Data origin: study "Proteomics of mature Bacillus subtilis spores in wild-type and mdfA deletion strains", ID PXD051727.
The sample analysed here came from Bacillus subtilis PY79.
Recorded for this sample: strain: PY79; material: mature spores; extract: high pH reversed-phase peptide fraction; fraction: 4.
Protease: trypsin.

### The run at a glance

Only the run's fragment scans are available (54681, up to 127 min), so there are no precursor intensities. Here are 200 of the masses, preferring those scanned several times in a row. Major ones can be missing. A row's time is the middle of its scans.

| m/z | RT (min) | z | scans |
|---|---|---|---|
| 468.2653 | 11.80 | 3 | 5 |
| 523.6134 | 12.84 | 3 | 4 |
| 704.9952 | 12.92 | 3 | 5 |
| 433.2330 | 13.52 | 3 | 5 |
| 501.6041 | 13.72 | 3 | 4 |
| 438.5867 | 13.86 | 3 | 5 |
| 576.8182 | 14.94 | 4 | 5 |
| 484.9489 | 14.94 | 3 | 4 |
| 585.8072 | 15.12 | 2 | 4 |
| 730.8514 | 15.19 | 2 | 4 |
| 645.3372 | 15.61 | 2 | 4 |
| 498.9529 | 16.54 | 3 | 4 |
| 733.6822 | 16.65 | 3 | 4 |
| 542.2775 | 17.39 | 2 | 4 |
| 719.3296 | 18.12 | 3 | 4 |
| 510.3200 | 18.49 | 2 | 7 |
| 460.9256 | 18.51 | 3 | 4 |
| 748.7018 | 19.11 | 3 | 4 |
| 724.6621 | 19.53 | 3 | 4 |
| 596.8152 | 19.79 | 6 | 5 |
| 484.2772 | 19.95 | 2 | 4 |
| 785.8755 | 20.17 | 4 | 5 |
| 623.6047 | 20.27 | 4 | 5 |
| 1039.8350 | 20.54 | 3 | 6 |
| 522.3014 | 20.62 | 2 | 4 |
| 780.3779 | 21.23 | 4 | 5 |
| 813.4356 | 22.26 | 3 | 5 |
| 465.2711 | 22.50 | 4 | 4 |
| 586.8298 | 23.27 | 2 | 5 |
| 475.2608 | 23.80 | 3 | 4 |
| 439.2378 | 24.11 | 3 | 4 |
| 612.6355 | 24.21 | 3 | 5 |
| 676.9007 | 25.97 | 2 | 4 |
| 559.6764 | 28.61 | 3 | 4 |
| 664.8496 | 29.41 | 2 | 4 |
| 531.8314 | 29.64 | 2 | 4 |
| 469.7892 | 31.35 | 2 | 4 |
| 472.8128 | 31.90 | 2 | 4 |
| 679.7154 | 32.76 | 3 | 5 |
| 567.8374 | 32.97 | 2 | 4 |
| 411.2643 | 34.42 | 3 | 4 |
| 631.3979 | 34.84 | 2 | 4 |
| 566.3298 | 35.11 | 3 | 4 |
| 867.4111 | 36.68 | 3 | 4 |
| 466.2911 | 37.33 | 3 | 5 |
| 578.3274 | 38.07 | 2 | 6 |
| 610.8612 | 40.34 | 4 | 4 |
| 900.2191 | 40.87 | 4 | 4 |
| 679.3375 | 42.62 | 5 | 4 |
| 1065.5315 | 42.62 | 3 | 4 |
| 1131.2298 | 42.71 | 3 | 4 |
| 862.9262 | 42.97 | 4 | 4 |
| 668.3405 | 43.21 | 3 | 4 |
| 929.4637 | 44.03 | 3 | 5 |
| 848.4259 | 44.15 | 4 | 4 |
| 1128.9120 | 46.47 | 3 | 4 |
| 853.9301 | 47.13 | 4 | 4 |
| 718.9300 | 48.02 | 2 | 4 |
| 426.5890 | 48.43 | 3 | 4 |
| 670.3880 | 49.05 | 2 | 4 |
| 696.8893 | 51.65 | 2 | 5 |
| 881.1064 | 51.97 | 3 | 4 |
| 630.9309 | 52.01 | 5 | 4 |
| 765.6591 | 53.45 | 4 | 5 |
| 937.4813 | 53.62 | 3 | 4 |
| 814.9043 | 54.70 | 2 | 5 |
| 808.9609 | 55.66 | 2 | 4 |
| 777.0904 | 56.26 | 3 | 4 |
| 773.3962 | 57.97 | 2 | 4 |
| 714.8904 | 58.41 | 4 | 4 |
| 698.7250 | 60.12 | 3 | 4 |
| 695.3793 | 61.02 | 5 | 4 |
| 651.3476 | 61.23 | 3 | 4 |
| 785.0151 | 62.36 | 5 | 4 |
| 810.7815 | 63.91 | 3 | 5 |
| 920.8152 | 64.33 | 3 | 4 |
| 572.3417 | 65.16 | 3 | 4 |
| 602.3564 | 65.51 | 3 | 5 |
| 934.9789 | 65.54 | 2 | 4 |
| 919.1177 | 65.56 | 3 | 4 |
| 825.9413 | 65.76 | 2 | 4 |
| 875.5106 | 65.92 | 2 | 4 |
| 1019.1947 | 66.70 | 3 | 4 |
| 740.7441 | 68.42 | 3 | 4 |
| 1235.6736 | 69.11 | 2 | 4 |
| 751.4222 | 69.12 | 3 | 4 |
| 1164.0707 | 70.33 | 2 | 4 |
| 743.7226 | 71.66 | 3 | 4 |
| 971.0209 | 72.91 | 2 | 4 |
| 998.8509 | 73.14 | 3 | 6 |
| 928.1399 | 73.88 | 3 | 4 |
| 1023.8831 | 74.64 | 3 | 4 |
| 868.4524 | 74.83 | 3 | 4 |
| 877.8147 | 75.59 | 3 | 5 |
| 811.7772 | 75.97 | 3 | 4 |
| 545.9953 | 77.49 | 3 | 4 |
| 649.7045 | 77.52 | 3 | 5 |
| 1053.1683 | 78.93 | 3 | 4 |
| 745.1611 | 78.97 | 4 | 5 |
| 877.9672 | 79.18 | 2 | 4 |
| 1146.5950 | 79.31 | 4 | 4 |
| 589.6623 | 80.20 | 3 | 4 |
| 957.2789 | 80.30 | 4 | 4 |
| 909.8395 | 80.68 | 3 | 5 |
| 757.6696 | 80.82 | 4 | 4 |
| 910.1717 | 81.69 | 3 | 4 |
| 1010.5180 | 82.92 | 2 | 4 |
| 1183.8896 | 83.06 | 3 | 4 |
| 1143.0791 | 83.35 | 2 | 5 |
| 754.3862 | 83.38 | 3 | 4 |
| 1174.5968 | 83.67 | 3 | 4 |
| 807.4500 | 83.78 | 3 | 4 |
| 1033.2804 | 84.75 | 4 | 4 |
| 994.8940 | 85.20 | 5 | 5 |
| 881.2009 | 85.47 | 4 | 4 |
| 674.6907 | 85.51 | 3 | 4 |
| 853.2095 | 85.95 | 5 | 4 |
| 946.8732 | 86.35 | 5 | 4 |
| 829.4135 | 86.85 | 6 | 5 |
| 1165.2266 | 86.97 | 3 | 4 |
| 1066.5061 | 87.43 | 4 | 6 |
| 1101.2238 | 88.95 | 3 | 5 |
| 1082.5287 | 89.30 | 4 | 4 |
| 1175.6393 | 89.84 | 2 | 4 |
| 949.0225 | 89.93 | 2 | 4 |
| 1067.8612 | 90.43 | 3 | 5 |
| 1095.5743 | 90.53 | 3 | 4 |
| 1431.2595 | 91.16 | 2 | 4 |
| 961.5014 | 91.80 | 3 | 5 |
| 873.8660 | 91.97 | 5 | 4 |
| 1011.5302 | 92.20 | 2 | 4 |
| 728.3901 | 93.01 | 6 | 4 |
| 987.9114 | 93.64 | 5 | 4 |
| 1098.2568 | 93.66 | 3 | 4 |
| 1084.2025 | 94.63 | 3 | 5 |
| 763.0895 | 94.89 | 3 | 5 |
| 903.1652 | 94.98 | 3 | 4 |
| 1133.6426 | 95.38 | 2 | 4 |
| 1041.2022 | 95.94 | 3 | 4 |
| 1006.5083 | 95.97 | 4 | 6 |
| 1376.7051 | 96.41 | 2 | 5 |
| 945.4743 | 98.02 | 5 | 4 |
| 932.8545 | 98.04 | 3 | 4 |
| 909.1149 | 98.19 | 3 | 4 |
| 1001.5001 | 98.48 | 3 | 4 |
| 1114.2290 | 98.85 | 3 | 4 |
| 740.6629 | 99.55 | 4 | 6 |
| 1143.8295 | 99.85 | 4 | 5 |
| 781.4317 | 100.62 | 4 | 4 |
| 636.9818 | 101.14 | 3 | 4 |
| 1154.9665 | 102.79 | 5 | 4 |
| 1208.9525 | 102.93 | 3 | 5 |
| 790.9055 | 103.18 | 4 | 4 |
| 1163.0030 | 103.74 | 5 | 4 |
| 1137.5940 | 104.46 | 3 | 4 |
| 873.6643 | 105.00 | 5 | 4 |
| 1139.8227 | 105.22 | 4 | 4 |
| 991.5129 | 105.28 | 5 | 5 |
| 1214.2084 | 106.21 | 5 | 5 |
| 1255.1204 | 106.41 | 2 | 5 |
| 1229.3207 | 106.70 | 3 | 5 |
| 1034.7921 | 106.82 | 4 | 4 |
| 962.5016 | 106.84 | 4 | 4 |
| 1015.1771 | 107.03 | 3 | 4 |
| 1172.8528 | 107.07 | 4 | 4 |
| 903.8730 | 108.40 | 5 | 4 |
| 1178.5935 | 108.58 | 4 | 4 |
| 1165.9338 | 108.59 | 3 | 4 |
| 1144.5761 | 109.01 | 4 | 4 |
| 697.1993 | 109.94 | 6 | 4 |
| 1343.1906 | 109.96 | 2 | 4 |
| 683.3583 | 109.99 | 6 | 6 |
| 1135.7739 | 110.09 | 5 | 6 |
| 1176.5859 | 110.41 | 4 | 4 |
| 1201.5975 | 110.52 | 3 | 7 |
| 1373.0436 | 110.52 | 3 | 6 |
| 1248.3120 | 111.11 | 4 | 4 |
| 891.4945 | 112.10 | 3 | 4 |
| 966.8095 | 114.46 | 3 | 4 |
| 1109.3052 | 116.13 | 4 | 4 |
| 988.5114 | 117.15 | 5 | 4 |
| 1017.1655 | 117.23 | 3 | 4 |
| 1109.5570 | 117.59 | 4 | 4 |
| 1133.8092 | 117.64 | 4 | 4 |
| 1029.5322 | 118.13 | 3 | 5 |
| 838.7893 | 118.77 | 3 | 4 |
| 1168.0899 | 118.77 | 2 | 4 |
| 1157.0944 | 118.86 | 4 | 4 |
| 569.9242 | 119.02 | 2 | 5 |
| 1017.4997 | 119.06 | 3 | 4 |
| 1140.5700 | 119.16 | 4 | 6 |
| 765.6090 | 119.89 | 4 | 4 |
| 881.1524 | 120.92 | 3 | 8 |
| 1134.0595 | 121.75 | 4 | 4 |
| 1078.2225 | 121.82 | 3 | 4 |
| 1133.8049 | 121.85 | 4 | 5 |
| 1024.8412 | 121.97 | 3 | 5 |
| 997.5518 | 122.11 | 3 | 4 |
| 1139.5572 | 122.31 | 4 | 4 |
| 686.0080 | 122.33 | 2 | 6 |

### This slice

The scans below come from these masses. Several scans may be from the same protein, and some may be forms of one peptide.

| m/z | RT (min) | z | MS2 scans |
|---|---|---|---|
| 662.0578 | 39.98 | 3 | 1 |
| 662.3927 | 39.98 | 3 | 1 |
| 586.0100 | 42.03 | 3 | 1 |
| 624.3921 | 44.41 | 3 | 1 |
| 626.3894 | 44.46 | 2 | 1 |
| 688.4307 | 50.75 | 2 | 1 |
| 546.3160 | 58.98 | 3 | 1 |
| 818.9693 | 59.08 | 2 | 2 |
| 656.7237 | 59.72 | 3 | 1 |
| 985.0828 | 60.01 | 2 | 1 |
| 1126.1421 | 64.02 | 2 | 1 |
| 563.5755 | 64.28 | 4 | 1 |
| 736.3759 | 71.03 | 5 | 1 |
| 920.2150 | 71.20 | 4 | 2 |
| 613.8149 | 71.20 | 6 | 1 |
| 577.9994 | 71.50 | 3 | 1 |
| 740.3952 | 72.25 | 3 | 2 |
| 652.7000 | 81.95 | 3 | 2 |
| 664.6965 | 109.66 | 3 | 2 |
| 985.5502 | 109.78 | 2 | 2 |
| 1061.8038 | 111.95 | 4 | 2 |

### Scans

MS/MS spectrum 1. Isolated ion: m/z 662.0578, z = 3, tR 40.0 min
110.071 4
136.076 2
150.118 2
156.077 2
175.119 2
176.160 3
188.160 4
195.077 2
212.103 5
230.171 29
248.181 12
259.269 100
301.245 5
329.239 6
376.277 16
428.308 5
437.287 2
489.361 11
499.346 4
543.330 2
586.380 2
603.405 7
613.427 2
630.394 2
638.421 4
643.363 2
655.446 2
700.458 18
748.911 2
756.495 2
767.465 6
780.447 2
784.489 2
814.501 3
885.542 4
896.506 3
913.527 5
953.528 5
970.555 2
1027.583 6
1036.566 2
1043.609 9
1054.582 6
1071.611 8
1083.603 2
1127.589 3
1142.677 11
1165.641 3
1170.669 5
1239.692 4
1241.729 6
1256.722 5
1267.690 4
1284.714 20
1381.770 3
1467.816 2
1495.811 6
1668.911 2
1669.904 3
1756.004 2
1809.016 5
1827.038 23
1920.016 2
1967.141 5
Proposed peptide: [+229.1629]-VVAREEGTVNPNLK[+229.1629] (confidence 0.99)
Labelled peaks: 230.171 = whole tag, 1284.714 = b_10, 700.458 = y_4, 376.277 = y_1, 1142.677 = a_9, 489.361 = y_2, 1043.609 = a_8, 1071.611 = b_8, 603.405 = y_3, 1054.582 = b_8-NH3, 329.239 = b_1, 767.465 = b_5-NH3, 1495.811 = b_12, 913.527 = b_6, 953.528 = b_7-NH3, 1256.722 = a_10, 428.308 = b_2, 1170.669 = b_9, 301.245 = a_1, 885.542 = a_6, 1267.690 = b_10-NH3, 638.421 = b_4-NH3, 499.346 = b_3, 814.501 = y_5, 896.506 = b_6-NH3, 1381.770 = b_11, 586.380 = y_3-NH3, 970.555 = b_7, 756.495 = a_5, 1467.816 = y_11-H2O, 655.446 = b_4, 784.489 = b_5

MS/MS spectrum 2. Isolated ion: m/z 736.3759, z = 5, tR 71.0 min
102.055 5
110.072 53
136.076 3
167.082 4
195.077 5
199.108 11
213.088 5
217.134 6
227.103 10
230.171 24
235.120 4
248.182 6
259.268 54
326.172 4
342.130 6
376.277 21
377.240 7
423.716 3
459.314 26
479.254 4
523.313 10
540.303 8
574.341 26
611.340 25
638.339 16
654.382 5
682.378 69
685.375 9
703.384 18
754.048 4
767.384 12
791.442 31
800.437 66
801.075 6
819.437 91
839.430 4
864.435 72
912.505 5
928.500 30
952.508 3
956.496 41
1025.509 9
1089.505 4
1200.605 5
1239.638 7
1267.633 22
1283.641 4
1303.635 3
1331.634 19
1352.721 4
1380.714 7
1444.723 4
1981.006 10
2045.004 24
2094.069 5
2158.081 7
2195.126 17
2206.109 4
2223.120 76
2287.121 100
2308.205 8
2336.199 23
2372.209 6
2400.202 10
Proposed peptide: [+229.1629]-FYAAHHPFTM[+15.9949]PVREDLELIETAPEDM[+15.9949]K[+229.1629] (confidence 0.99)
Labelled peaks: 2287.121 = b_17, 819.437 = b_5, 2223.120 = b_17-CH4SO, 864.435 = y_5, 682.378 = b_4, 800.437 = y_5-CH4SO, 110.072 = immonium H, 956.496 = b_6, 791.442 = a_5, 928.500 = a_6, 459.314 = y_2-CH4SO, 574.341 = y_3-CH4SO, 611.340 = b_3, 2045.004 = b_15, 230.171 = whole tag, 2336.199 = b_18-CH4SO, 376.277 = y_1, 703.384 = y_4-CH4SO, 638.339 = y_3, 767.384 = y_4, 199.108 = int. PE-CO, 1981.006 = b_15-CH4SO, 227.103 = int. PE, 523.313 = y_2, 2400.202 = b_18, 540.303 = b_2, 377.240 = b_1, 2158.081 = b_16, 2372.209 = a_18, 342.130 = int. PED, 2094.069 = b_16-CH4SO, 102.055 = immonium E, 654.382 = a_4, 235.120 = int. HP, 136.076 = immonium Y, 423.716 = y_5-H2O++

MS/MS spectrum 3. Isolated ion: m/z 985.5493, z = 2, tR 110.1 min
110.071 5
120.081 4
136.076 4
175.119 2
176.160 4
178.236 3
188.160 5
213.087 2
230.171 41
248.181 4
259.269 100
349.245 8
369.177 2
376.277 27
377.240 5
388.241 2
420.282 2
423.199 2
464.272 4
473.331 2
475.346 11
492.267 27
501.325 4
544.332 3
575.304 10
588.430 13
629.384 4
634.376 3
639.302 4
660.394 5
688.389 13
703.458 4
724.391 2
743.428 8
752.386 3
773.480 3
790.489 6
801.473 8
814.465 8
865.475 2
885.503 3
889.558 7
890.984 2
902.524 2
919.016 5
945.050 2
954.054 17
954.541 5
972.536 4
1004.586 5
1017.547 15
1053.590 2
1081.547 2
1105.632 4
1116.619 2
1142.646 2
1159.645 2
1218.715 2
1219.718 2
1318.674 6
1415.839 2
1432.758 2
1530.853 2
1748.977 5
Proposed peptide: [+229.1629]-FDM[+15.9949]LLTDVSDIVK[+229.1629] (confidence 0.99)
Labelled peaks: 230.171 = whole tag, 492.267 = b_2, 376.277 = y_1, 1017.547 = b_7-CH4SO, 588.430 = y_3, 688.389 = b_4-CH4SO, 475.346 = y_2, 575.304 = b_3-CH4SO, 801.473 = b_5-CH4SO, 349.245 = a_1, 889.558 = y_6, 790.489 = y_5, 1318.674 = b_10-CH4SO, 1004.586 = y_7, 377.240 = b_1, 1105.632 = y_8, 120.081 = immonium F, 464.272 = a_2, 703.458 = y_4, 639.302 = b_3, 752.386 = b_4, 865.475 = b_5, 1116.619 = b_8-CH4SO, 902.524 = b_6-CH4SO, 1219.718 = y_9 isotope, 1081.547 = b_7, 1218.715 = y_9, 724.391 = a_4

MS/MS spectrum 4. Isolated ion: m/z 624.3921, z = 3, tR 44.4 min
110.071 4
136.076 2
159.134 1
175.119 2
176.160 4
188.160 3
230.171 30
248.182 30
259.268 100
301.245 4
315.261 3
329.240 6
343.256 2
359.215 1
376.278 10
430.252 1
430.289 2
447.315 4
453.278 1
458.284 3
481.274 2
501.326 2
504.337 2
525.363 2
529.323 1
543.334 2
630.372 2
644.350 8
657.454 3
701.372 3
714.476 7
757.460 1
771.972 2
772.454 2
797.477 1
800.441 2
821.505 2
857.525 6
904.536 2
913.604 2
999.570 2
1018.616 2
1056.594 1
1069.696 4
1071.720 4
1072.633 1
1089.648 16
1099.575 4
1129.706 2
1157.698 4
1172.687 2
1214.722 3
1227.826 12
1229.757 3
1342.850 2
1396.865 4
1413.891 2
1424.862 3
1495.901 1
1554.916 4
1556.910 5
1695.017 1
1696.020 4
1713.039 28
Proposed peptide: [+229.1629]-VEADGVK[+229.1629]GPIAK[+229.1629] (confidence 0.99)
Labelled peaks: 230.171 = whole tag, 1227.826 = y_8, 376.278 = y_1, 644.350 = b_4, 714.476 = y_5, 329.240 = b_1, 301.245 = a_1, 447.315 = y_2, 1396.865 = y_10-NH3, 1157.698 = b_7, 458.284 = b_2, 657.454 = y_4, 701.372 = b_5, 1214.722 = b_8, 1424.862 = b_10, 1413.891 = y_10, 771.972 = y_11++, 800.441 = b_6, 430.289 = a_2, 1342.850 = y_9, 1129.706 = a_7, 501.326 = a_3, 529.323 = b_3, 1495.901 = b_11

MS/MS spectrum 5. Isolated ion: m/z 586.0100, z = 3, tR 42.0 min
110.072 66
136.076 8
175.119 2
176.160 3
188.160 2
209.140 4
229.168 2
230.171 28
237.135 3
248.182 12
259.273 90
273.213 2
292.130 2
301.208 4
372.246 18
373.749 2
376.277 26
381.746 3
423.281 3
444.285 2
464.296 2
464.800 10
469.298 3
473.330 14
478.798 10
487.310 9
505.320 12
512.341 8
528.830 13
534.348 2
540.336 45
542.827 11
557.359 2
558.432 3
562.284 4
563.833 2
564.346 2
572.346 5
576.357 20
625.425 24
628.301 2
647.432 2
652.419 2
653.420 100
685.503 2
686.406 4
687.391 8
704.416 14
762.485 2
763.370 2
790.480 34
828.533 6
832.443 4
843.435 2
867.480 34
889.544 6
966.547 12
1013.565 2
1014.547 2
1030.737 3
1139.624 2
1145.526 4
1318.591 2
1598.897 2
Proposed peptide: [+229.1629]-AAPALHVYQAEK[+229.1629] (confidence 0.99)
Labelled peaks: 653.420 = b_5, 110.072 = immonium H, 540.336 = b_4, 867.480 = y_5, 790.480 = b_6, 230.171 = whole tag, 376.277 = y_1, 625.425 = a_5, 576.357 = y_3, 372.246 = b_2, 704.416 = y_4, 966.547 = y_6, 505.320 = y_2, 487.310 = y_2-H2O, 136.076 = immonium Y, 687.391 = y_4-NH3, 512.341 = a_4, 889.544 = b_7, 301.208 = b_1, 686.406 = y_4-H2O, 209.140 = int. HV-CO, 237.135 = int. HV, 469.298 = b_3, 273.213 = a_1, 762.485 = a_6, 292.130 = int. YQ

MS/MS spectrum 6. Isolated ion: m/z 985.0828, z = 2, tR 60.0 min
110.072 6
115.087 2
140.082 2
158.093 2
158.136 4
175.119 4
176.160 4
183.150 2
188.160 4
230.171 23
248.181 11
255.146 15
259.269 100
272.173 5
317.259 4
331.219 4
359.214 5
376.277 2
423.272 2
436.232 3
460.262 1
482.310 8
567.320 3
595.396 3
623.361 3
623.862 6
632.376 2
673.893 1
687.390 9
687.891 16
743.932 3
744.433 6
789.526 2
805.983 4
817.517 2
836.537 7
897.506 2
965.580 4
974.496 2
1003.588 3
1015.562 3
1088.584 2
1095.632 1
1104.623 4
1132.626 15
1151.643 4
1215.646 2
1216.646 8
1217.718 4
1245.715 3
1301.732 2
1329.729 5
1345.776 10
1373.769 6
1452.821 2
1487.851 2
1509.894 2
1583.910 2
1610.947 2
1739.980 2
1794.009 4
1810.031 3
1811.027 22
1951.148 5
Proposed peptide: [+229.1629]-ETK[+229.1629]GEELQLPLPR selected as M+1 (confidence 0.99)
Labelled peaks: 230.171 = whole tag, 687.891 = b_8++ isotope, 1132.626 = b_6, 255.146 = y_2-NH3, 1345.776 = a_8, 687.390 = b_8++, 482.310 = y_4, 836.537 = y_7, 623.862 = b_7++ isotope, 744.433 = b_9++ isotope, 1373.769 = b_8, 359.214 = b_1, 272.173 = y_2, 1151.643 = y_10, 965.580 = y_8, 175.119 = y_1, 331.219 = a_1, 1217.718 = a_7, 1245.715 = b_7, 595.396 = y_5, 623.361 = b_7++, 1003.588 = b_5, 567.320 = y_10-H2O++, 743.932 = b_9++, 789.526 = a_3, 158.093 = y_1-NH3, 817.517 = b_3, 1583.910 = b_10, 460.262 = b_2

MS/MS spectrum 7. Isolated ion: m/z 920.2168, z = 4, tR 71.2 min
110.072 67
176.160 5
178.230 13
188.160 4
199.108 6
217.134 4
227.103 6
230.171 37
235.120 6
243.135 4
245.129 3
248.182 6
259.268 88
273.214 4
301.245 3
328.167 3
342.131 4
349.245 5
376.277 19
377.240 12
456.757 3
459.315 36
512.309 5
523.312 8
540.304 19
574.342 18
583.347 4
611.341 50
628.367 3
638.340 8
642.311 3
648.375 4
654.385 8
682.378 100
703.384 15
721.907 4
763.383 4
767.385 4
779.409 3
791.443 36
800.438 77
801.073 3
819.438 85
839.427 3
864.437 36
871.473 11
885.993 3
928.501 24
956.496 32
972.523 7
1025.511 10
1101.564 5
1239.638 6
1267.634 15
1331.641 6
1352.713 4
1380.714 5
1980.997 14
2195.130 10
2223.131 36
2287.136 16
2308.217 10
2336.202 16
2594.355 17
Same neutral mass as scan 2, in a different charge state and at about the same time. Shared peaks include that scan's b_5, b_6, b_17, y_1, y_2, y_3, y_4 and y_5.
Proposed peptide: [+229.1629]-FYAAHHPFTM[+15.9949]PVREDLELIETAPEDM[+15.9949]K[+229.1629] (confidence 0.99)
Labelled peaks: 682.378 = b_4, 819.438 = b_5, 800.438 = y_5-CH4SO, 110.072 = immonium H, 611.341 = b_3, 230.171 = whole tag, 2223.131 = b_17-CH4SO, 864.437 = y_5, 791.443 = a_5, 459.315 = y_2-CH4SO, 956.496 = b_6, 928.501 = a_6, 376.277 = y_1, 540.304 = b_2, 574.342 = y_3-CH4SO, 2287.136 = b_17, 2336.202 = b_18-CH4SO, 703.384 = y_4-CH4SO, 1980.997 = b_15-CH4SO, 377.240 = b_1, 871.473 = y_6-CH4SO, 523.312 = y_2, 638.340 = y_3, 654.385 = a_4, 972.523 = y_7-CH4SO, 199.108 = int. PE-CO, 227.103 = int. PE, 235.120 = int. HP, 349.245 = a_1, 512.309 = a_2, 1101.564 = y_8-CH4SO, 342.131 = int. PED, 217.134 = int. PF-CO, 767.385 = y_4, 583.347 = a_3, 243.135 = int. LE, 245.129 = int. PF

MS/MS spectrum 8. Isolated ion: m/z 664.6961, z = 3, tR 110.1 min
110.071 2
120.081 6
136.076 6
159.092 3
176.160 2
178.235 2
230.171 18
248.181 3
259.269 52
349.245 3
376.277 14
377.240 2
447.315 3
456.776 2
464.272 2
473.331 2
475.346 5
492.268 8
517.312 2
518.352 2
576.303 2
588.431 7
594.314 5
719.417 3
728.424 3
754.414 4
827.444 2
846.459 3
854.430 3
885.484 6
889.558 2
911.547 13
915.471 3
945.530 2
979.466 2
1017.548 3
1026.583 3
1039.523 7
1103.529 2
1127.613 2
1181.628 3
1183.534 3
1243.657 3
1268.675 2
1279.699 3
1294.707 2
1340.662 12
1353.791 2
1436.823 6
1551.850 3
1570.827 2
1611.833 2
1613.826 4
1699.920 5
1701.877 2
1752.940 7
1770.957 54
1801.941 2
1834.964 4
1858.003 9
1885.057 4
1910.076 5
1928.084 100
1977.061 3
Proposed peptide: [+229.1629]-FDM[+15.9949]LLTDVSDIVK[+229.1629] with a sodium ion in place of a proton (+21.982 Da) (unlocalised) (confidence 0.40) or other (confidence 0.60)
Labelled peaks: 230.171 = whole tag, 376.277 = y_1, 1340.662 = b_10-CH4SO, 492.268 = b_2, 588.431 = y_3, 1436.823 = y_11-CH4SO, 120.081 = immonium F, 475.346 = y_2, 1551.850 = y_12-CH4SO, 349.245 = a_1, 464.272 = a_2, 1103.529 = b_7, 889.558 = y_6, 377.240 = b_1, 1353.791 = y_10, 1127.613 = y_8

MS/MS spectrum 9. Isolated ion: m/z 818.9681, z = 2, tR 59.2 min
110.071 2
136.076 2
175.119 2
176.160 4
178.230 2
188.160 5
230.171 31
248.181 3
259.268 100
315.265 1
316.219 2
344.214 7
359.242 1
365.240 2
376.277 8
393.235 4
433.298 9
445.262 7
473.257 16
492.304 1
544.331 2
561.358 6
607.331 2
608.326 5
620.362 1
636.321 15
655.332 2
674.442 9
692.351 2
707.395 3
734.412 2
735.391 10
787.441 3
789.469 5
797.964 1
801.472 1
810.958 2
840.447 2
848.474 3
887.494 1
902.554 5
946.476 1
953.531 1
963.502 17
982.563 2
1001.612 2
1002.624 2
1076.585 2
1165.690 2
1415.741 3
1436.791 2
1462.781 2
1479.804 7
Proposed peptide: [+229.1629]-NEYVLDIQGK[+229.1629] (confidence 0.99)
Labelled peaks: 230.171 = whole tag, 963.502 = b_6, 473.257 = b_2, 636.321 = b_3, 735.391 = b_4, 433.298 = y_2, 674.442 = y_4, 376.277 = y_1, 445.262 = a_2, 344.214 = b_1, 561.358 = y_3, 608.326 = a_3, 902.554 = y_6, 789.469 = y_5, 848.474 = b_5, 707.395 = a_4, 316.219 = a_1, 544.331 = y_3-NH3, 1076.585 = b_7, 136.076 = immonium Y, 946.476 = b_6-NH3

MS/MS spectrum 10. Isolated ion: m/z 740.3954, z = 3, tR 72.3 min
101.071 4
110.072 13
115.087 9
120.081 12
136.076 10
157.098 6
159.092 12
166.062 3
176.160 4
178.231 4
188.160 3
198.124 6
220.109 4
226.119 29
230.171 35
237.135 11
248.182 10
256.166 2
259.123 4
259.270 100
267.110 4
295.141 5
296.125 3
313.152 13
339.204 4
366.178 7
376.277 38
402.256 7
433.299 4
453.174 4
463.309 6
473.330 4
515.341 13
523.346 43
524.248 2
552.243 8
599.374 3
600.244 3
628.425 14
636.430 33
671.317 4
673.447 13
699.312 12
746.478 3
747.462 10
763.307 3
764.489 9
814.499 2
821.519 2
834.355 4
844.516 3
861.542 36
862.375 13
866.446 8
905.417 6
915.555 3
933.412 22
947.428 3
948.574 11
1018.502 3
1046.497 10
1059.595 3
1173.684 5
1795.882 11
Proposed peptide: VHEGEFYALPQSPQLFK[+229.1629] (confidence 0.99)
Labelled peaks: 523.346 = y_2, 376.277 = y_1, 861.542 = y_5, 230.171 = whole tag, 636.430 = y_3, 226.119 = int. PQ, 933.412 = b_8, 862.375 = b_7, 313.152 = int. PQS, 110.072 = immonium H, 699.312 = b_6, 120.081 = immonium F, 948.574 = y_6, 237.135 = b_2, 136.076 = immonium Y, 747.462 = y_4-NH3, 1046.497 = b_9, 764.489 = y_4, 552.243 = b_5, 366.178 = b_3, 198.124 = int. PQ-CO, 905.417 = a_8, 295.141 = int. PQS-H2O, 1173.684 = y_8, 453.174 = int. HEGE, 671.317 = b_12-NH3++, 267.110 = int. HE, 101.071 = immonium Q, 339.204 = int. LPQ, 844.516 = y_5-NH3, 1018.502 = a_9, 746.478 = y_4-H2O, 524.248 = a_5

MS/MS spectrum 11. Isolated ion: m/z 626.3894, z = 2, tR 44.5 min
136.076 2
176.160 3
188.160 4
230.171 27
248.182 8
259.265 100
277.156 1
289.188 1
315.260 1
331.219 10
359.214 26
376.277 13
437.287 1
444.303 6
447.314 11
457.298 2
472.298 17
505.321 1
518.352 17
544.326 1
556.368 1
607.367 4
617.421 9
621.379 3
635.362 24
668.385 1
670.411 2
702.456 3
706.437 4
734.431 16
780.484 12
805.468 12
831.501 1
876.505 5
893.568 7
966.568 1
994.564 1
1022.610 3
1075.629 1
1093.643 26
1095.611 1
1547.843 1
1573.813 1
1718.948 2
Proposed peptide: [+229.1629]-EIYVAAK[+229.1629] (confidence 0.99)
Labelled peaks: 230.171 = whole tag, 359.214 = b_1, 635.362 = b_3, 472.298 = b_2, 518.352 = y_3, 734.431 = b_4, 376.277 = y_1, 780.484 = y_5, 805.468 = b_5, 447.314 = y_2, 331.219 = a_1, 617.421 = y_4, 893.568 = y_6, 444.303 = a_2, 876.505 = b_6, 607.367 = a_3, 706.437 = a_4, 136.076 = immonium Y, 277.156 = int. IY

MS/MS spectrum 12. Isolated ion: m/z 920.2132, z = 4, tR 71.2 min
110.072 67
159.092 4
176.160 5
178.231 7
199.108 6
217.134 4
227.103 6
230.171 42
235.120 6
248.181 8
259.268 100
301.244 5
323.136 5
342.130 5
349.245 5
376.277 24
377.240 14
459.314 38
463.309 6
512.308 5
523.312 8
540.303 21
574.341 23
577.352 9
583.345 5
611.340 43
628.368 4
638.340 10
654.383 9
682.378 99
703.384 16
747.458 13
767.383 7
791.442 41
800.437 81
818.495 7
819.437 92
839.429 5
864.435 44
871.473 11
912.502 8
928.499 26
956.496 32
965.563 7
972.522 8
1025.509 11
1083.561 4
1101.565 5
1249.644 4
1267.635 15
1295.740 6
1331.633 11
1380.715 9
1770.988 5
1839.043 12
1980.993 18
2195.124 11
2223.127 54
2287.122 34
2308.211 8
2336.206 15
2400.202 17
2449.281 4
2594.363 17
Same precursor as scan 7 and at about the same time. Recurring here: that scan's b_5, b_6, b_17, y_1, y_2, y_3, y_4 and y_5.
Proposed peptide: [+229.1629]-FYAAHHPFTM[+15.9949]PVREDLELIETAPEDM[+15.9949]K[+229.1629] (confidence 0.99)
Labelled peaks: 682.378 = b_4, 819.437 = b_5, 800.437 = y_5-CH4SO, 110.072 = immonium H, 2223.127 = b_17-CH4SO, 864.435 = y_5, 611.340 = b_3, 230.171 = whole tag, 791.442 = a_5, 459.314 = y_2-CH4SO, 2287.122 = b_17, 956.496 = b_6, 928.499 = a_6, 376.277 = y_1, 574.341 = y_3-CH4SO, 540.303 = b_2, 1980.993 = b_15-CH4SO, 2400.202 = b_18, 703.384 = y_4-CH4SO, 2336.206 = b_18-CH4SO, 377.240 = b_1, 871.473 = y_6-CH4SO, 638.340 = y_3, 654.383 = a_4, 972.522 = y_7-CH4SO, 523.312 = y_2, 767.383 = y_4, 199.108 = int. PE-CO, 227.103 = int. PE, 235.120 = int. HP, 342.130 = int. PED, 1101.565 = y_8-CH4SO, 583.345 = a_3, 349.245 = a_1, 512.308 = a_2, 2449.281 = b_19-CH4SO

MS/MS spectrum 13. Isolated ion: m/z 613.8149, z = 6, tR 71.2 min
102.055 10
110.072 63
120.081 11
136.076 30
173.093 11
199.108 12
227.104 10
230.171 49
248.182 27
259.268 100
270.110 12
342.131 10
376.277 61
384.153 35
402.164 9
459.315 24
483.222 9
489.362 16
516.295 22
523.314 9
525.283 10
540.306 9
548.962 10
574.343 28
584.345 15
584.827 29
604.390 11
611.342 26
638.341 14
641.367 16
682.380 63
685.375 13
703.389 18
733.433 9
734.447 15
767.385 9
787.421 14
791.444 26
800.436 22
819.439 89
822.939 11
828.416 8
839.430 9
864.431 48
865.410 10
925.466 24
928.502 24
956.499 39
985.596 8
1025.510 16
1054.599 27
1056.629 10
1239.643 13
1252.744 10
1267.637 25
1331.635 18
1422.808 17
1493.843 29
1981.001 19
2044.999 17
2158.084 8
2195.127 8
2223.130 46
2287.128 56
Same neutral mass as scan 2, in a different charge state and at about the same time. Shared peaks include scan 2's b_15, b_16, b_17, y_1, y_2, y_3, y_4 and y_5.
Proposed peptide: [+229.1629]-FYAAHHPFTM[+15.9949]PVREDLELIETAPEDM[+15.9949]K[+229.1629] (confidence 0.99)
Labelled peaks: 819.439 = b_5, 110.072 = immonium H, 682.380 = b_4, 376.277 = y_1, 2287.128 = b_17, 230.171 = whole tag, 864.431 = y_5, 2223.130 = b_17-CH4SO, 956.499 = b_6, 136.076 = immonium Y, 574.343 = y_3-CH4SO, 791.444 = a_5, 611.342 = b_3, 459.315 = y_2-CH4SO, 928.502 = a_6, 800.436 = y_5-CH4SO, 1981.001 = b_15-CH4SO, 703.389 = y_4-CH4SO, 2044.999 = b_15, 638.341 = y_3, 120.081 = immonium F, 102.055 = immonium E, 342.131 = int. PED, 767.385 = y_4, 540.306 = b_2, 523.314 = y_2, 2158.084 = b_16

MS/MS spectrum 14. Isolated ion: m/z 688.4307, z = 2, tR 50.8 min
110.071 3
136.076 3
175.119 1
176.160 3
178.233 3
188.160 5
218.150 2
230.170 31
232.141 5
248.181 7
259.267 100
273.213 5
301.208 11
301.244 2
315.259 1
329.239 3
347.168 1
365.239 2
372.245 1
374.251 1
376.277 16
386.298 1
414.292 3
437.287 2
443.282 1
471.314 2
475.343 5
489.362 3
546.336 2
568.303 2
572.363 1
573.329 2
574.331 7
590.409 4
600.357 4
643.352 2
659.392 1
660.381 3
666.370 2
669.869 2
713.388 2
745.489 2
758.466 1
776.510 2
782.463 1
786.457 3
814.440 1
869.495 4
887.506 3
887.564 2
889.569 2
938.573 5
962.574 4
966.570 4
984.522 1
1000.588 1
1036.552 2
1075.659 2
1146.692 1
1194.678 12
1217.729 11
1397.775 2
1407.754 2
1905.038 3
Proposed peptide: [+229.1629]-AIGESVTLK[+229.1629] (confidence 0.99)
Labelled peaks: 230.170 = whole tag, 376.277 = y_1, 301.208 = b_1, 273.213 = a_1, 590.409 = y_3, 600.357 = b_4, 962.574 = y_7, 869.495 = b_7-H2O, 786.457 = b_6, 887.506 = b_7, 489.362 = y_2, 414.292 = b_2, 776.510 = y_5, 1075.659 = y_8, 471.314 = b_3, 386.298 = a_2, 572.363 = a_4, 758.466 = a_6, 1000.588 = b_8

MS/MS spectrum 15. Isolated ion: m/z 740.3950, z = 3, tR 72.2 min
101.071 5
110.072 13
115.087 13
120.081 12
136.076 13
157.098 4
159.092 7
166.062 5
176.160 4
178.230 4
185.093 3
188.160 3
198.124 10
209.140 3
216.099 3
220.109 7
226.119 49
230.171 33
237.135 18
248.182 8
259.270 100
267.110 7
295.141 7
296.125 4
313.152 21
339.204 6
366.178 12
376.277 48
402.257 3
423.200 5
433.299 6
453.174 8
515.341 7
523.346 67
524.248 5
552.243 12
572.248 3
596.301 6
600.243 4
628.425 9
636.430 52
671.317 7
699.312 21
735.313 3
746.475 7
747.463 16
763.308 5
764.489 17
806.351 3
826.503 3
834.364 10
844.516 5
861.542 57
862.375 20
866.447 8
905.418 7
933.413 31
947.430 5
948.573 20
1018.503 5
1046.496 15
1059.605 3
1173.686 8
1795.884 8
Same precursor as scan 10 and at about the same time. Recurring here: scan 10's b_9, y_1, y_2, y_3, y_4, y_5, y_6 and y_8.
Proposed peptide: VHEGEFYALPQSPQLFK[+229.1629] (confidence 0.99)
Labelled peaks: 523.346 = y_2, 861.542 = y_5, 636.430 = y_3, 226.119 = int. PQ, 376.277 = y_1, 230.171 = whole tag, 933.413 = b_8, 699.312 = b_6, 313.152 = int. PQS, 862.375 = b_7, 948.573 = y_6, 237.135 = b_2, 764.489 = y_4, 747.463 = y_4-NH3, 1046.496 = b_9, 110.072 = immonium H, 136.076 = immonium Y, 552.243 = b_5, 366.178 = b_3, 120.081 = immonium F, 198.124 = int. PQ-CO, 1173.686 = y_8, 453.174 = int. HEGE, 746.475 = y_4-H2O, 905.418 = a_8, 295.141 = int. PQS-H2O, 671.317 = b_12-NH3++, 267.110 = int. HE, 339.204 = int. LPQ, 1018.503 = a_9, 844.516 = y_5-NH3, 101.071 = immonium Q, 423.200 = b_4, 524.248 = a_5, 157.098 = int. SP-CO, 1059.605 = y_7-NH3, 209.140 = a_2, 216.099 = int. QS, 185.093 = int. SP

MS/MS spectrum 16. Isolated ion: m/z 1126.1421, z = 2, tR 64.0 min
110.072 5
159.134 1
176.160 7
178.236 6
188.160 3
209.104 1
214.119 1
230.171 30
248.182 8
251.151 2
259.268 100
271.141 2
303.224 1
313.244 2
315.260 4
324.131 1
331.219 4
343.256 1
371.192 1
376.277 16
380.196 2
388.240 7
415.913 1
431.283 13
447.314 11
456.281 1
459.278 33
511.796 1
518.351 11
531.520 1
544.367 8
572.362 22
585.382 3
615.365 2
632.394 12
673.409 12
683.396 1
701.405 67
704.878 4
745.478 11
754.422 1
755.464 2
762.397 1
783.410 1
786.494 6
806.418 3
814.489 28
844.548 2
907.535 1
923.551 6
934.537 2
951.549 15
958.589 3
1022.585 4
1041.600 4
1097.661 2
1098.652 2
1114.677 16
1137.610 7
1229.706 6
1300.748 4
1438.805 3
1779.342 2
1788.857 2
Proposed peptide: [+229.1629]-TGAIEIHADGVNVLNAAK[+229.1629] (confidence 0.99)
Labelled peaks: 701.405 = b_5, 459.278 = b_3, 230.171 = whole tag, 814.489 = b_6, 572.362 = b_4, 376.277 = y_1, 1114.677 = y_9, 951.549 = b_7, 431.283 = a_3, 632.394 = y_4, 673.409 = a_5, 447.314 = y_2, 745.478 = y_5, 518.351 = y_3, 544.367 = a_4, 388.240 = b_2, 1137.610 = b_9, 923.551 = a_7, 786.494 = a_6, 1229.706 = y_10, 110.072 = immonium H, 1022.585 = b_8, 331.219 = b_1, 1300.748 = y_11, 958.589 = y_7, 380.196 = int. EIH, 844.548 = y_6, 251.151 = int. IH, 1097.661 = y_9-NH3, 271.141 = int. GVN, 324.131 = int. HAD, 303.224 = a_1, 371.192 = int. GAIE, 683.396 = b_5-H2O, 214.119 = int. VN, 209.104 = int. HA

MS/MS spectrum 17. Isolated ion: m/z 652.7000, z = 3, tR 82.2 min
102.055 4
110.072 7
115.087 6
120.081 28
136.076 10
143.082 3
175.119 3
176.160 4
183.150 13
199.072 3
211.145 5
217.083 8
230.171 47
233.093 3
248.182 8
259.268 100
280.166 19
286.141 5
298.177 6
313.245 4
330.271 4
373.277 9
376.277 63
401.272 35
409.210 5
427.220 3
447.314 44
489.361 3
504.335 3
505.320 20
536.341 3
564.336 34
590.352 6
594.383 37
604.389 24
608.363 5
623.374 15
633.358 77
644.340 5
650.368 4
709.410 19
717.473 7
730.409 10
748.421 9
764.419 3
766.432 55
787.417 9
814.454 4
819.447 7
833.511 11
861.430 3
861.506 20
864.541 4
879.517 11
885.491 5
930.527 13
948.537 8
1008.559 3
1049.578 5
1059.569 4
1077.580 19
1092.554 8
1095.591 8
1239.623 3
Proposed peptide: [+229.1629]-DIDALGAFAANYGAK[+229.1629] selected as M+1 (confidence 0.55) or other (confidence 0.45)
Labelled peaks: 376.277 = y_1, 230.171 = whole tag, 447.314 = y_2, 120.081 = immonium F, 136.076 = immonium Y, 885.491 = b_7, 814.454 = b_6, 650.368 = y_4-NH3, 504.335 = y_3, 764.419 = y_5-NH3

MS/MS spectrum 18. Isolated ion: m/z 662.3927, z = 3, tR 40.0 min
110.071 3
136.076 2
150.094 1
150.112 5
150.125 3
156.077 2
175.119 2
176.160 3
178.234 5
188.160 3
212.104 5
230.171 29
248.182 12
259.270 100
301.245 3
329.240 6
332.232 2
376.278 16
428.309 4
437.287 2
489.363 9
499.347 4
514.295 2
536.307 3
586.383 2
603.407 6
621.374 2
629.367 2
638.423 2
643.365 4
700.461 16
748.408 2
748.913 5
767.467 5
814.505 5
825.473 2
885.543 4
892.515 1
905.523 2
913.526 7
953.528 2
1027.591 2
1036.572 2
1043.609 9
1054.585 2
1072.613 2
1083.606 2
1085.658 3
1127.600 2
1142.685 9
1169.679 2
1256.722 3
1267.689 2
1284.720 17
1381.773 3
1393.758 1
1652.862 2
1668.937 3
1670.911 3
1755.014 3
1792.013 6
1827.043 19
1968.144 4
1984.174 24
Proposed peptide: [+229.1629]-VVAREEGTVNPNLK[+229.1629] selected as M+1 (confidence 0.99)
Labelled peaks: 230.171 = whole tag, 1984.174 = precursor, 1284.720 = b_10, 700.461 = y_4, 376.278 = y_1, 489.363 = y_2, 603.407 = y_3, 329.240 = b_1, 814.505 = y_5, 767.467 = b_5-NH3, 748.913 = b_12++ isotope, 428.309 = b_2, 499.347 = b_3, 301.245 = a_1, 1381.773 = b_11, 1256.722 = a_10, 536.307 = b_8++, 638.423 = b_4-NH3, 748.408 = b_12++, 1054.585 = b_8-NH3, 1267.689 = b_10-NH3, 586.383 = y_3-NH3, 953.528 = b_7-NH3

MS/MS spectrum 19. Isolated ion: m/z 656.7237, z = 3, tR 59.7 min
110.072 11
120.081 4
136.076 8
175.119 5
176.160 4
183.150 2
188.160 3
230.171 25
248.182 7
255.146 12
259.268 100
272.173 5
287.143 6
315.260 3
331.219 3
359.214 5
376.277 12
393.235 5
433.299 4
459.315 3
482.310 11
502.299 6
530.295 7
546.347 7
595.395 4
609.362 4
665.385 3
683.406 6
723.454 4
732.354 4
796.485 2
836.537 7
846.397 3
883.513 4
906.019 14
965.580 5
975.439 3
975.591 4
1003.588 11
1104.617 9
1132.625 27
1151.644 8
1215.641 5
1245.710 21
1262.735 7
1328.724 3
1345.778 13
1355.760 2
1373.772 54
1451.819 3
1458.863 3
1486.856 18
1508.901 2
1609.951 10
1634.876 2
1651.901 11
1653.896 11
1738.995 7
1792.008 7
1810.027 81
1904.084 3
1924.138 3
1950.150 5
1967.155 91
Proposed peptide: [+229.1629]-ETK[+229.1629]GEELQLPLPR (confidence 0.99)
Labelled peaks: 1373.772 = b_8, 1132.625 = b_6, 230.171 = whole tag, 1245.710 = b_7, 1486.856 = b_9, 1345.778 = a_8, 255.146 = y_2-NH3, 1003.588 = b_5, 482.310 = y_4, 1609.951 = y_12, 1151.644 = y_10, 836.537 = y_7, 502.299 = b_5++, 965.580 = y_8, 359.214 = b_1, 175.119 = y_1, 272.173 = y_2, 723.454 = y_6, 975.591 = a_5, 595.395 = y_5, 331.219 = a_1, 1458.863 = a_9, 1508.901 = y_11, 1355.760 = b_8-H2O

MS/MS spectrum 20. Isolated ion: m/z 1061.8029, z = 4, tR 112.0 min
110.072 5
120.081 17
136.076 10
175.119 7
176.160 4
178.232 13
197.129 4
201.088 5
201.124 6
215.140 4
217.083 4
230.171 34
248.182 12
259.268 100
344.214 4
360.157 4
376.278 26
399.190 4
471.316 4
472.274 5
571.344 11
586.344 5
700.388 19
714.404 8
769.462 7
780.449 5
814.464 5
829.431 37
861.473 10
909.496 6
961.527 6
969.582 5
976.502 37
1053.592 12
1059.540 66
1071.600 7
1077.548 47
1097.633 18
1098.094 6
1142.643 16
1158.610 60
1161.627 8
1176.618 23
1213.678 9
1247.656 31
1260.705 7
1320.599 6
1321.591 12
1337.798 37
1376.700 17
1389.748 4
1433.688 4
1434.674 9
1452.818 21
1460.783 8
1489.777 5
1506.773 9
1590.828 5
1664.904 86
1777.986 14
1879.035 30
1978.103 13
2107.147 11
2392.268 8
Proposed peptide: [+229.1629]-NAGVEEFTVAELTM[+15.9949]LAQSEVTLPDDAK[+229.1629]EQFEK[+229.1629] selected as M+1 (confidence 0.98)
Labelled peaks: 1664.904 = y_10, 1059.540 = b_8-H2O, 1158.610 = b_9-H2O, 1077.548 = b_8, 1337.798 = y_7, 829.431 = b_6, 976.502 = b_7, 230.171 = whole tag, 1247.656 = b_10, 1879.035 = y_12, 376.278 = y_1, 1176.618 = b_9, 1452.818 = y_8, 700.388 = b_5, 1376.700 = b_11, 120.081 = immonium F, 1777.986 = y_11, 1978.103 = y_13, 571.344 = b_4, 2107.147 = y_14, 1161.627 = y_16++, 201.124 = int. TV, 909.496 = y_5, 1489.777 = b_12, 780.449 = y_4, 201.088 = int. AE, 1590.828 = b_13, 472.274 = b_3, 215.140 = int. LT, 217.083 = int. SE, 197.129 = int. LT-H2O, 344.214 = b_1

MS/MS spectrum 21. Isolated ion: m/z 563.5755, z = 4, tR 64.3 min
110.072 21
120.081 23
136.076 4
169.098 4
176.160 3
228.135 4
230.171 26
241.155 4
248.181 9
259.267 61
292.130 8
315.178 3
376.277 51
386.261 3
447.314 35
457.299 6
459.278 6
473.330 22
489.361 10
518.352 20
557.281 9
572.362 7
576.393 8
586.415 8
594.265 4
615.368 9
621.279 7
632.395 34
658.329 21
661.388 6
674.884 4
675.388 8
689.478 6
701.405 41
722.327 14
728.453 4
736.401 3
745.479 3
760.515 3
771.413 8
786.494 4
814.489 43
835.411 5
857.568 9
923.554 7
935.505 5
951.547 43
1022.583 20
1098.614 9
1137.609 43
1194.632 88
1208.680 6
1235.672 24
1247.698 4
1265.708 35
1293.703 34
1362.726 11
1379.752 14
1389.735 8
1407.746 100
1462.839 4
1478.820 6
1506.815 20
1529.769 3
The same neutral mass as scan 16, at another charge and at about the same time. The peaks in common include that scan's b_7, b_8, b_9, y_1, y_2, y_3, y_4 and y_5.
Proposed peptide: [+229.1629]-TGAIEIHADGVNVLNAAK[+229.1629] (confidence 0.99)
Labelled peaks: 1407.746 = b_12, 1194.632 = b_10, 376.277 = y_1, 1137.609 = b_9, 814.489 = b_6, 951.547 = b_7, 701.405 = b_5, 447.314 = y_2, 1265.708 = a_11, 1293.703 = b_11, 632.395 = y_4, 230.171 = whole tag, 110.072 = immonium H, 1022.583 = b_8, 518.352 = y_3, 1506.815 = b_13, 1379.752 = a_12, 1389.735 = b_12-H2O, 923.554 = a_7, 572.362 = b_4, 459.278 = b_3, 1478.820 = a_13, 228.135 = int. LN, 786.494 = a_6, 728.453 = y_5-NH3, 745.479 = y_5

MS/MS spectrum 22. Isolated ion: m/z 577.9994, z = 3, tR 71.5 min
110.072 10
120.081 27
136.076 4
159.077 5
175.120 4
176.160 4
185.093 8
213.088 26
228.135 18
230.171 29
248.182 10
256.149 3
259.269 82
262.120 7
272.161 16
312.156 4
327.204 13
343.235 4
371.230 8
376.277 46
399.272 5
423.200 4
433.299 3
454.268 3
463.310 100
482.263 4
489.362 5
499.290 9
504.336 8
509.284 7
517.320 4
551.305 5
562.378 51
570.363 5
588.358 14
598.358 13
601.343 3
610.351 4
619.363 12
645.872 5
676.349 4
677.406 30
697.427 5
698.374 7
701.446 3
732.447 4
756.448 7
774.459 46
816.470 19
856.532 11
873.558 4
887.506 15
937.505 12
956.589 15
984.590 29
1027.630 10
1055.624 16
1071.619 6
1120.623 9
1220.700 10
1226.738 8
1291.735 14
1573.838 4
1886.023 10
Proposed peptide: TGIVQVVFNPDVSK[+229.1629] (confidence 0.99)
Labelled peaks: 463.310 = y_2, 562.378 = y_3, 376.277 = y_1, 774.459 = y_5, 677.406 = y_4, 230.171 = whole tag, 120.081 = immonium F, 213.088 = int. PD, 228.135 = int. VQ, 272.161 = b_3, 327.204 = int. VQV, 598.358 = b_6, 499.290 = b_5, 185.093 = int. PD-CO, 371.230 = b_4, 262.120 = int. FN, 756.448 = y_5-H2O, 509.284 = y_7-H2O++, 697.427 = b_7, 159.077 = b_2, 570.363 = a_6, 312.156 = int. PDV, 343.235 = a_4, 482.263 = b_5-NH3

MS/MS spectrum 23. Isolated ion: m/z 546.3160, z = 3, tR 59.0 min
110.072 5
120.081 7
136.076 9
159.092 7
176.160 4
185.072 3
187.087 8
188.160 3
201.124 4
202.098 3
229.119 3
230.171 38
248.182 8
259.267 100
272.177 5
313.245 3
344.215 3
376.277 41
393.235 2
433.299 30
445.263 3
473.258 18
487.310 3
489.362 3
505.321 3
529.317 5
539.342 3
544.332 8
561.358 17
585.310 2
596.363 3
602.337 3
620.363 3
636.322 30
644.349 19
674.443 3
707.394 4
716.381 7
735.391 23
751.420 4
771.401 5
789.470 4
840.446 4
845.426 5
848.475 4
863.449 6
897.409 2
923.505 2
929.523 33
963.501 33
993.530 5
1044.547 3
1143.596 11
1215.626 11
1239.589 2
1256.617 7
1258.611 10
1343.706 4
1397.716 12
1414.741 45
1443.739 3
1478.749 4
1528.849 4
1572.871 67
Same neutral mass as scan 9, at another charge and at about the same time. Shared peaks include scan 9's b_4, b_5, b_6, y_1, y_2, y_3, y_4 and y_5.
Proposed peptide: [+229.1629]-NEYVLDIQGK[+229.1629] (confidence 0.99)
Labelled peaks: 376.277 = y_1, 230.171 = whole tag, 963.501 = b_6, 636.322 = b_3, 433.299 = y_2, 735.391 = b_4, 473.258 = b_2, 561.358 = y_3, 136.076 = immonium Y, 544.332 = y_3-NH3, 848.475 = b_5, 789.470 = y_5, 707.394 = a_4, 674.443 = y_4, 445.263 = a_2, 344.215 = b_1

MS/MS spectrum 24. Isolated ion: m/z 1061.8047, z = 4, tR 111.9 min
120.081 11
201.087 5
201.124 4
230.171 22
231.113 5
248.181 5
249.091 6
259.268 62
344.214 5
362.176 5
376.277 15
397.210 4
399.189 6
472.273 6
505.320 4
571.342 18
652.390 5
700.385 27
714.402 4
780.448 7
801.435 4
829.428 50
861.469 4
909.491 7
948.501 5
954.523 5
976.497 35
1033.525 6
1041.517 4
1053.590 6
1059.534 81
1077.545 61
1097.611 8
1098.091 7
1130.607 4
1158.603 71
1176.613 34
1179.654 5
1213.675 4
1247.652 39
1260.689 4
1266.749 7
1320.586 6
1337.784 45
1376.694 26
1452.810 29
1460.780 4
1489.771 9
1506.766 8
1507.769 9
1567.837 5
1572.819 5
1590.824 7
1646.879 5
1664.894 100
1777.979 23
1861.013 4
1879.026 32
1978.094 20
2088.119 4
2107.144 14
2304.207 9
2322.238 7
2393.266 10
Proposed peptide: [+229.1629]-NAGVEEFTVAELTM[+15.9949]LAQSEVTLPDDAK[+229.1629]EQFEK[+229.1629] selected as M+1 (confidence 0.98)
Labelled peaks: 1664.894 = y_10, 1059.534 = b_8-H2O, 1158.603 = b_9-H2O, 1077.545 = b_8, 829.428 = b_6, 1337.784 = y_7, 1247.652 = b_10, 976.497 = b_7, 1176.613 = b_9, 1879.026 = y_12, 1452.810 = y_8, 700.385 = b_5, 1376.694 = b_11, 1777.979 = y_11, 230.171 = whole tag, 1978.094 = y_13, 571.342 = b_4, 376.277 = y_1, 2107.144 = y_14, 120.081 = immonium F, 2393.266 = y_17, 2304.207 = y_16-H2O, 1489.771 = b_12, 909.491 = y_5, 1590.824 = b_13, 780.448 = y_4, 1266.749 = y_6, 2322.238 = y_16, 249.091 = int. TM[+15.9949], 472.273 = b_3, 652.390 = y_3, 362.176 = int. LTM[+15.9949], 1572.819 = b_13-H2O, 201.087 = int. AE, 948.501 = a_7, 1646.879 = y_10-H2O, 1567.837 = y_9, 344.214 = b_1, 1861.013 = y_12-H2O, 505.320 = y_2, 801.435 = a_6, 201.124 = int. TV

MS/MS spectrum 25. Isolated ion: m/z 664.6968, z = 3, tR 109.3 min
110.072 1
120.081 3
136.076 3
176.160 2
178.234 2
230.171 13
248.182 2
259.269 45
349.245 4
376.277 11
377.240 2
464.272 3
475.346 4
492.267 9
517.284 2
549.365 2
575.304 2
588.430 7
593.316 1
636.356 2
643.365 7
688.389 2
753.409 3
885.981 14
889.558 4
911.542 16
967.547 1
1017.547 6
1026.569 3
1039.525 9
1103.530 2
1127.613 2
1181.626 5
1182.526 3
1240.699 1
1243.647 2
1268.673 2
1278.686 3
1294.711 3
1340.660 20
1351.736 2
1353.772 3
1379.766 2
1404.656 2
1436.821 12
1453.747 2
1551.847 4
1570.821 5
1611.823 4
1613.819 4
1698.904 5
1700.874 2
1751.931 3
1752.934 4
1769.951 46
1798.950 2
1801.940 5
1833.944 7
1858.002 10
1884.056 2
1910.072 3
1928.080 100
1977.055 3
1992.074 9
Proposed peptide: [+229.1629]-FDM[+15.9949]LLTDVSDIVK[+229.1629] with a sodium ion in place of a proton (+21.982 Da); the site is not settled (confidence 0.40) or other (confidence 0.60)
Labelled peaks: 1340.660 = b_10-CH4SO, 230.171 = whole tag, 1436.821 = y_11-CH4SO, 376.277 = y_1, 1039.525 = b_7-CH4SO, 1992.074 = precursor, 492.267 = b_2, 643.365 = precursor-CH4SO+++, 588.430 = y_3, 1551.847 = y_12-CH4SO, 475.346 = y_2, 349.245 = a_1, 889.558 = y_6, 1353.772 = y_10, 464.272 = a_2, 1026.569 = y_7, 120.081 = immonium F, 688.389 = b_4-CH4SO, 1404.656 = b_10, 1103.530 = b_7, 1127.613 = y_8, 1453.747 = b_11-CH4SO, 575.304 = b_3-CH4SO, 377.240 = b_1, 1240.699 = y_9

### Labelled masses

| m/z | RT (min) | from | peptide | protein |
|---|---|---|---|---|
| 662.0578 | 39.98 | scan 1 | [+229.1629]-VVAREEGTVNPNLK[+229.1629] | aspS |
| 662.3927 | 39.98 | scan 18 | [+229.1629]-VVAREEGTVNPNLK[+229.1629] selected as M+1 | aspS |
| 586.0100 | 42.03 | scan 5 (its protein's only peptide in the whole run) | [+229.1629]-AAPALHVYQAEK[+229.1629] | thiN (rests on one peptide) |
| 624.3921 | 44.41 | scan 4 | [+229.1629]-VEADGVK[+229.1629]GPIAK[+229.1629] | aspS |
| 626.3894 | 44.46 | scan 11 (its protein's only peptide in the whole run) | [+229.1629]-EIYVAAK[+229.1629] | yeeI (or a close relative) (rests on one peptide) |
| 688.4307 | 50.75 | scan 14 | [+229.1629]-AIGESVTLK[+229.1629] | aspS |
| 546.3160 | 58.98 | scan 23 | [+229.1629]-NEYVLDIQGK[+229.1629] | aspS |
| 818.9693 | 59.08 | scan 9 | [+229.1629]-NEYVLDIQGK[+229.1629] | aspS |
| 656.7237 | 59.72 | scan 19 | [+229.1629]-ETK[+229.1629]GEELQLPLPR | aspS |
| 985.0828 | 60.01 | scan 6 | [+229.1629]-ETK[+229.1629]GEELQLPLPR selected as M+1 | aspS |
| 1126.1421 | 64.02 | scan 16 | [+229.1629]-TGAIEIHADGVNVLNAAK[+229.1629] | aspS |
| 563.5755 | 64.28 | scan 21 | [+229.1629]-TGAIEIHADGVNVLNAAK[+229.1629] | aspS |
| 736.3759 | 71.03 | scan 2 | [+229.1629]-FYAAHHPFTM[+15.9949]PVREDLELIETAPEDM[+15.9949]K[+229.1629] | aspS |
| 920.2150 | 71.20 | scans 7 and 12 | [+229.1629]-FYAAHHPFTM[+15.9949]PVREDLELIETAPEDM[+15.9949]K[+229.1629] | aspS |
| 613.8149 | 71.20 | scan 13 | [+229.1629]-FYAAHHPFTM[+15.9949]PVREDLELIETAPEDM[+15.9949]K[+229.1629] | aspS |
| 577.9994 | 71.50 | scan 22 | TGIVQVVFNPDVSK[+229.1629] | aspS |
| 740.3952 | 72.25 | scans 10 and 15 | VHEGEFYALPQSPQLFK[+229.1629] | aspS |
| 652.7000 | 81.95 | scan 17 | [+229.1629]-DIDALGAFAANYGAK[+229.1629] selected as M+1 (uncertain) | aspS, if the peptide is right |
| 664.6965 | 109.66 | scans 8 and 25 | [+229.1629]-FDM[+15.9949]LLTDVSDIVK[+229.1629] + a sodium ion in place of a proton (+21.982 Da) (site open) (only a guess) | aspS, if the peptide is right |
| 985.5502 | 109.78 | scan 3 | [+229.1629]-FDM[+15.9949]LLTDVSDIVK[+229.1629] | aspS |
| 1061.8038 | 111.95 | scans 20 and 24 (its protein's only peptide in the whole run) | [+229.1629]-NAGVEEFTVAELTM[+15.9949]LAQSEVTLPDDAK[+229.1629]EQFEK[+229.1629] selected as M+1 | yeeI (rests on one peptide) |

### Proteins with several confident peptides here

- Scans 1, 2, 3, 4, 6, 7, 9, 10, 12, 13, 14, 15, 16, 18, 19, 21, 22 and 23: 10 peptides of Aspartate--tRNA(Asp/Asn) ligase (aspS, O32038). These scans cover residues 15-23, 44-57, 68-109, 188-204, 264-276, 295-307, 361-372 and 447-473 of its 592 residues. Scans 8, 17 and 25 may belong here too.
- Scans 11, 20 and 24: 2 peptides of Probable transcriptional regulatory protein YeeI (yeeI, O31509). These scans cover residues 29-35 and 186-217 of its 239 residues. 1 of the peptides could also come from a close relative.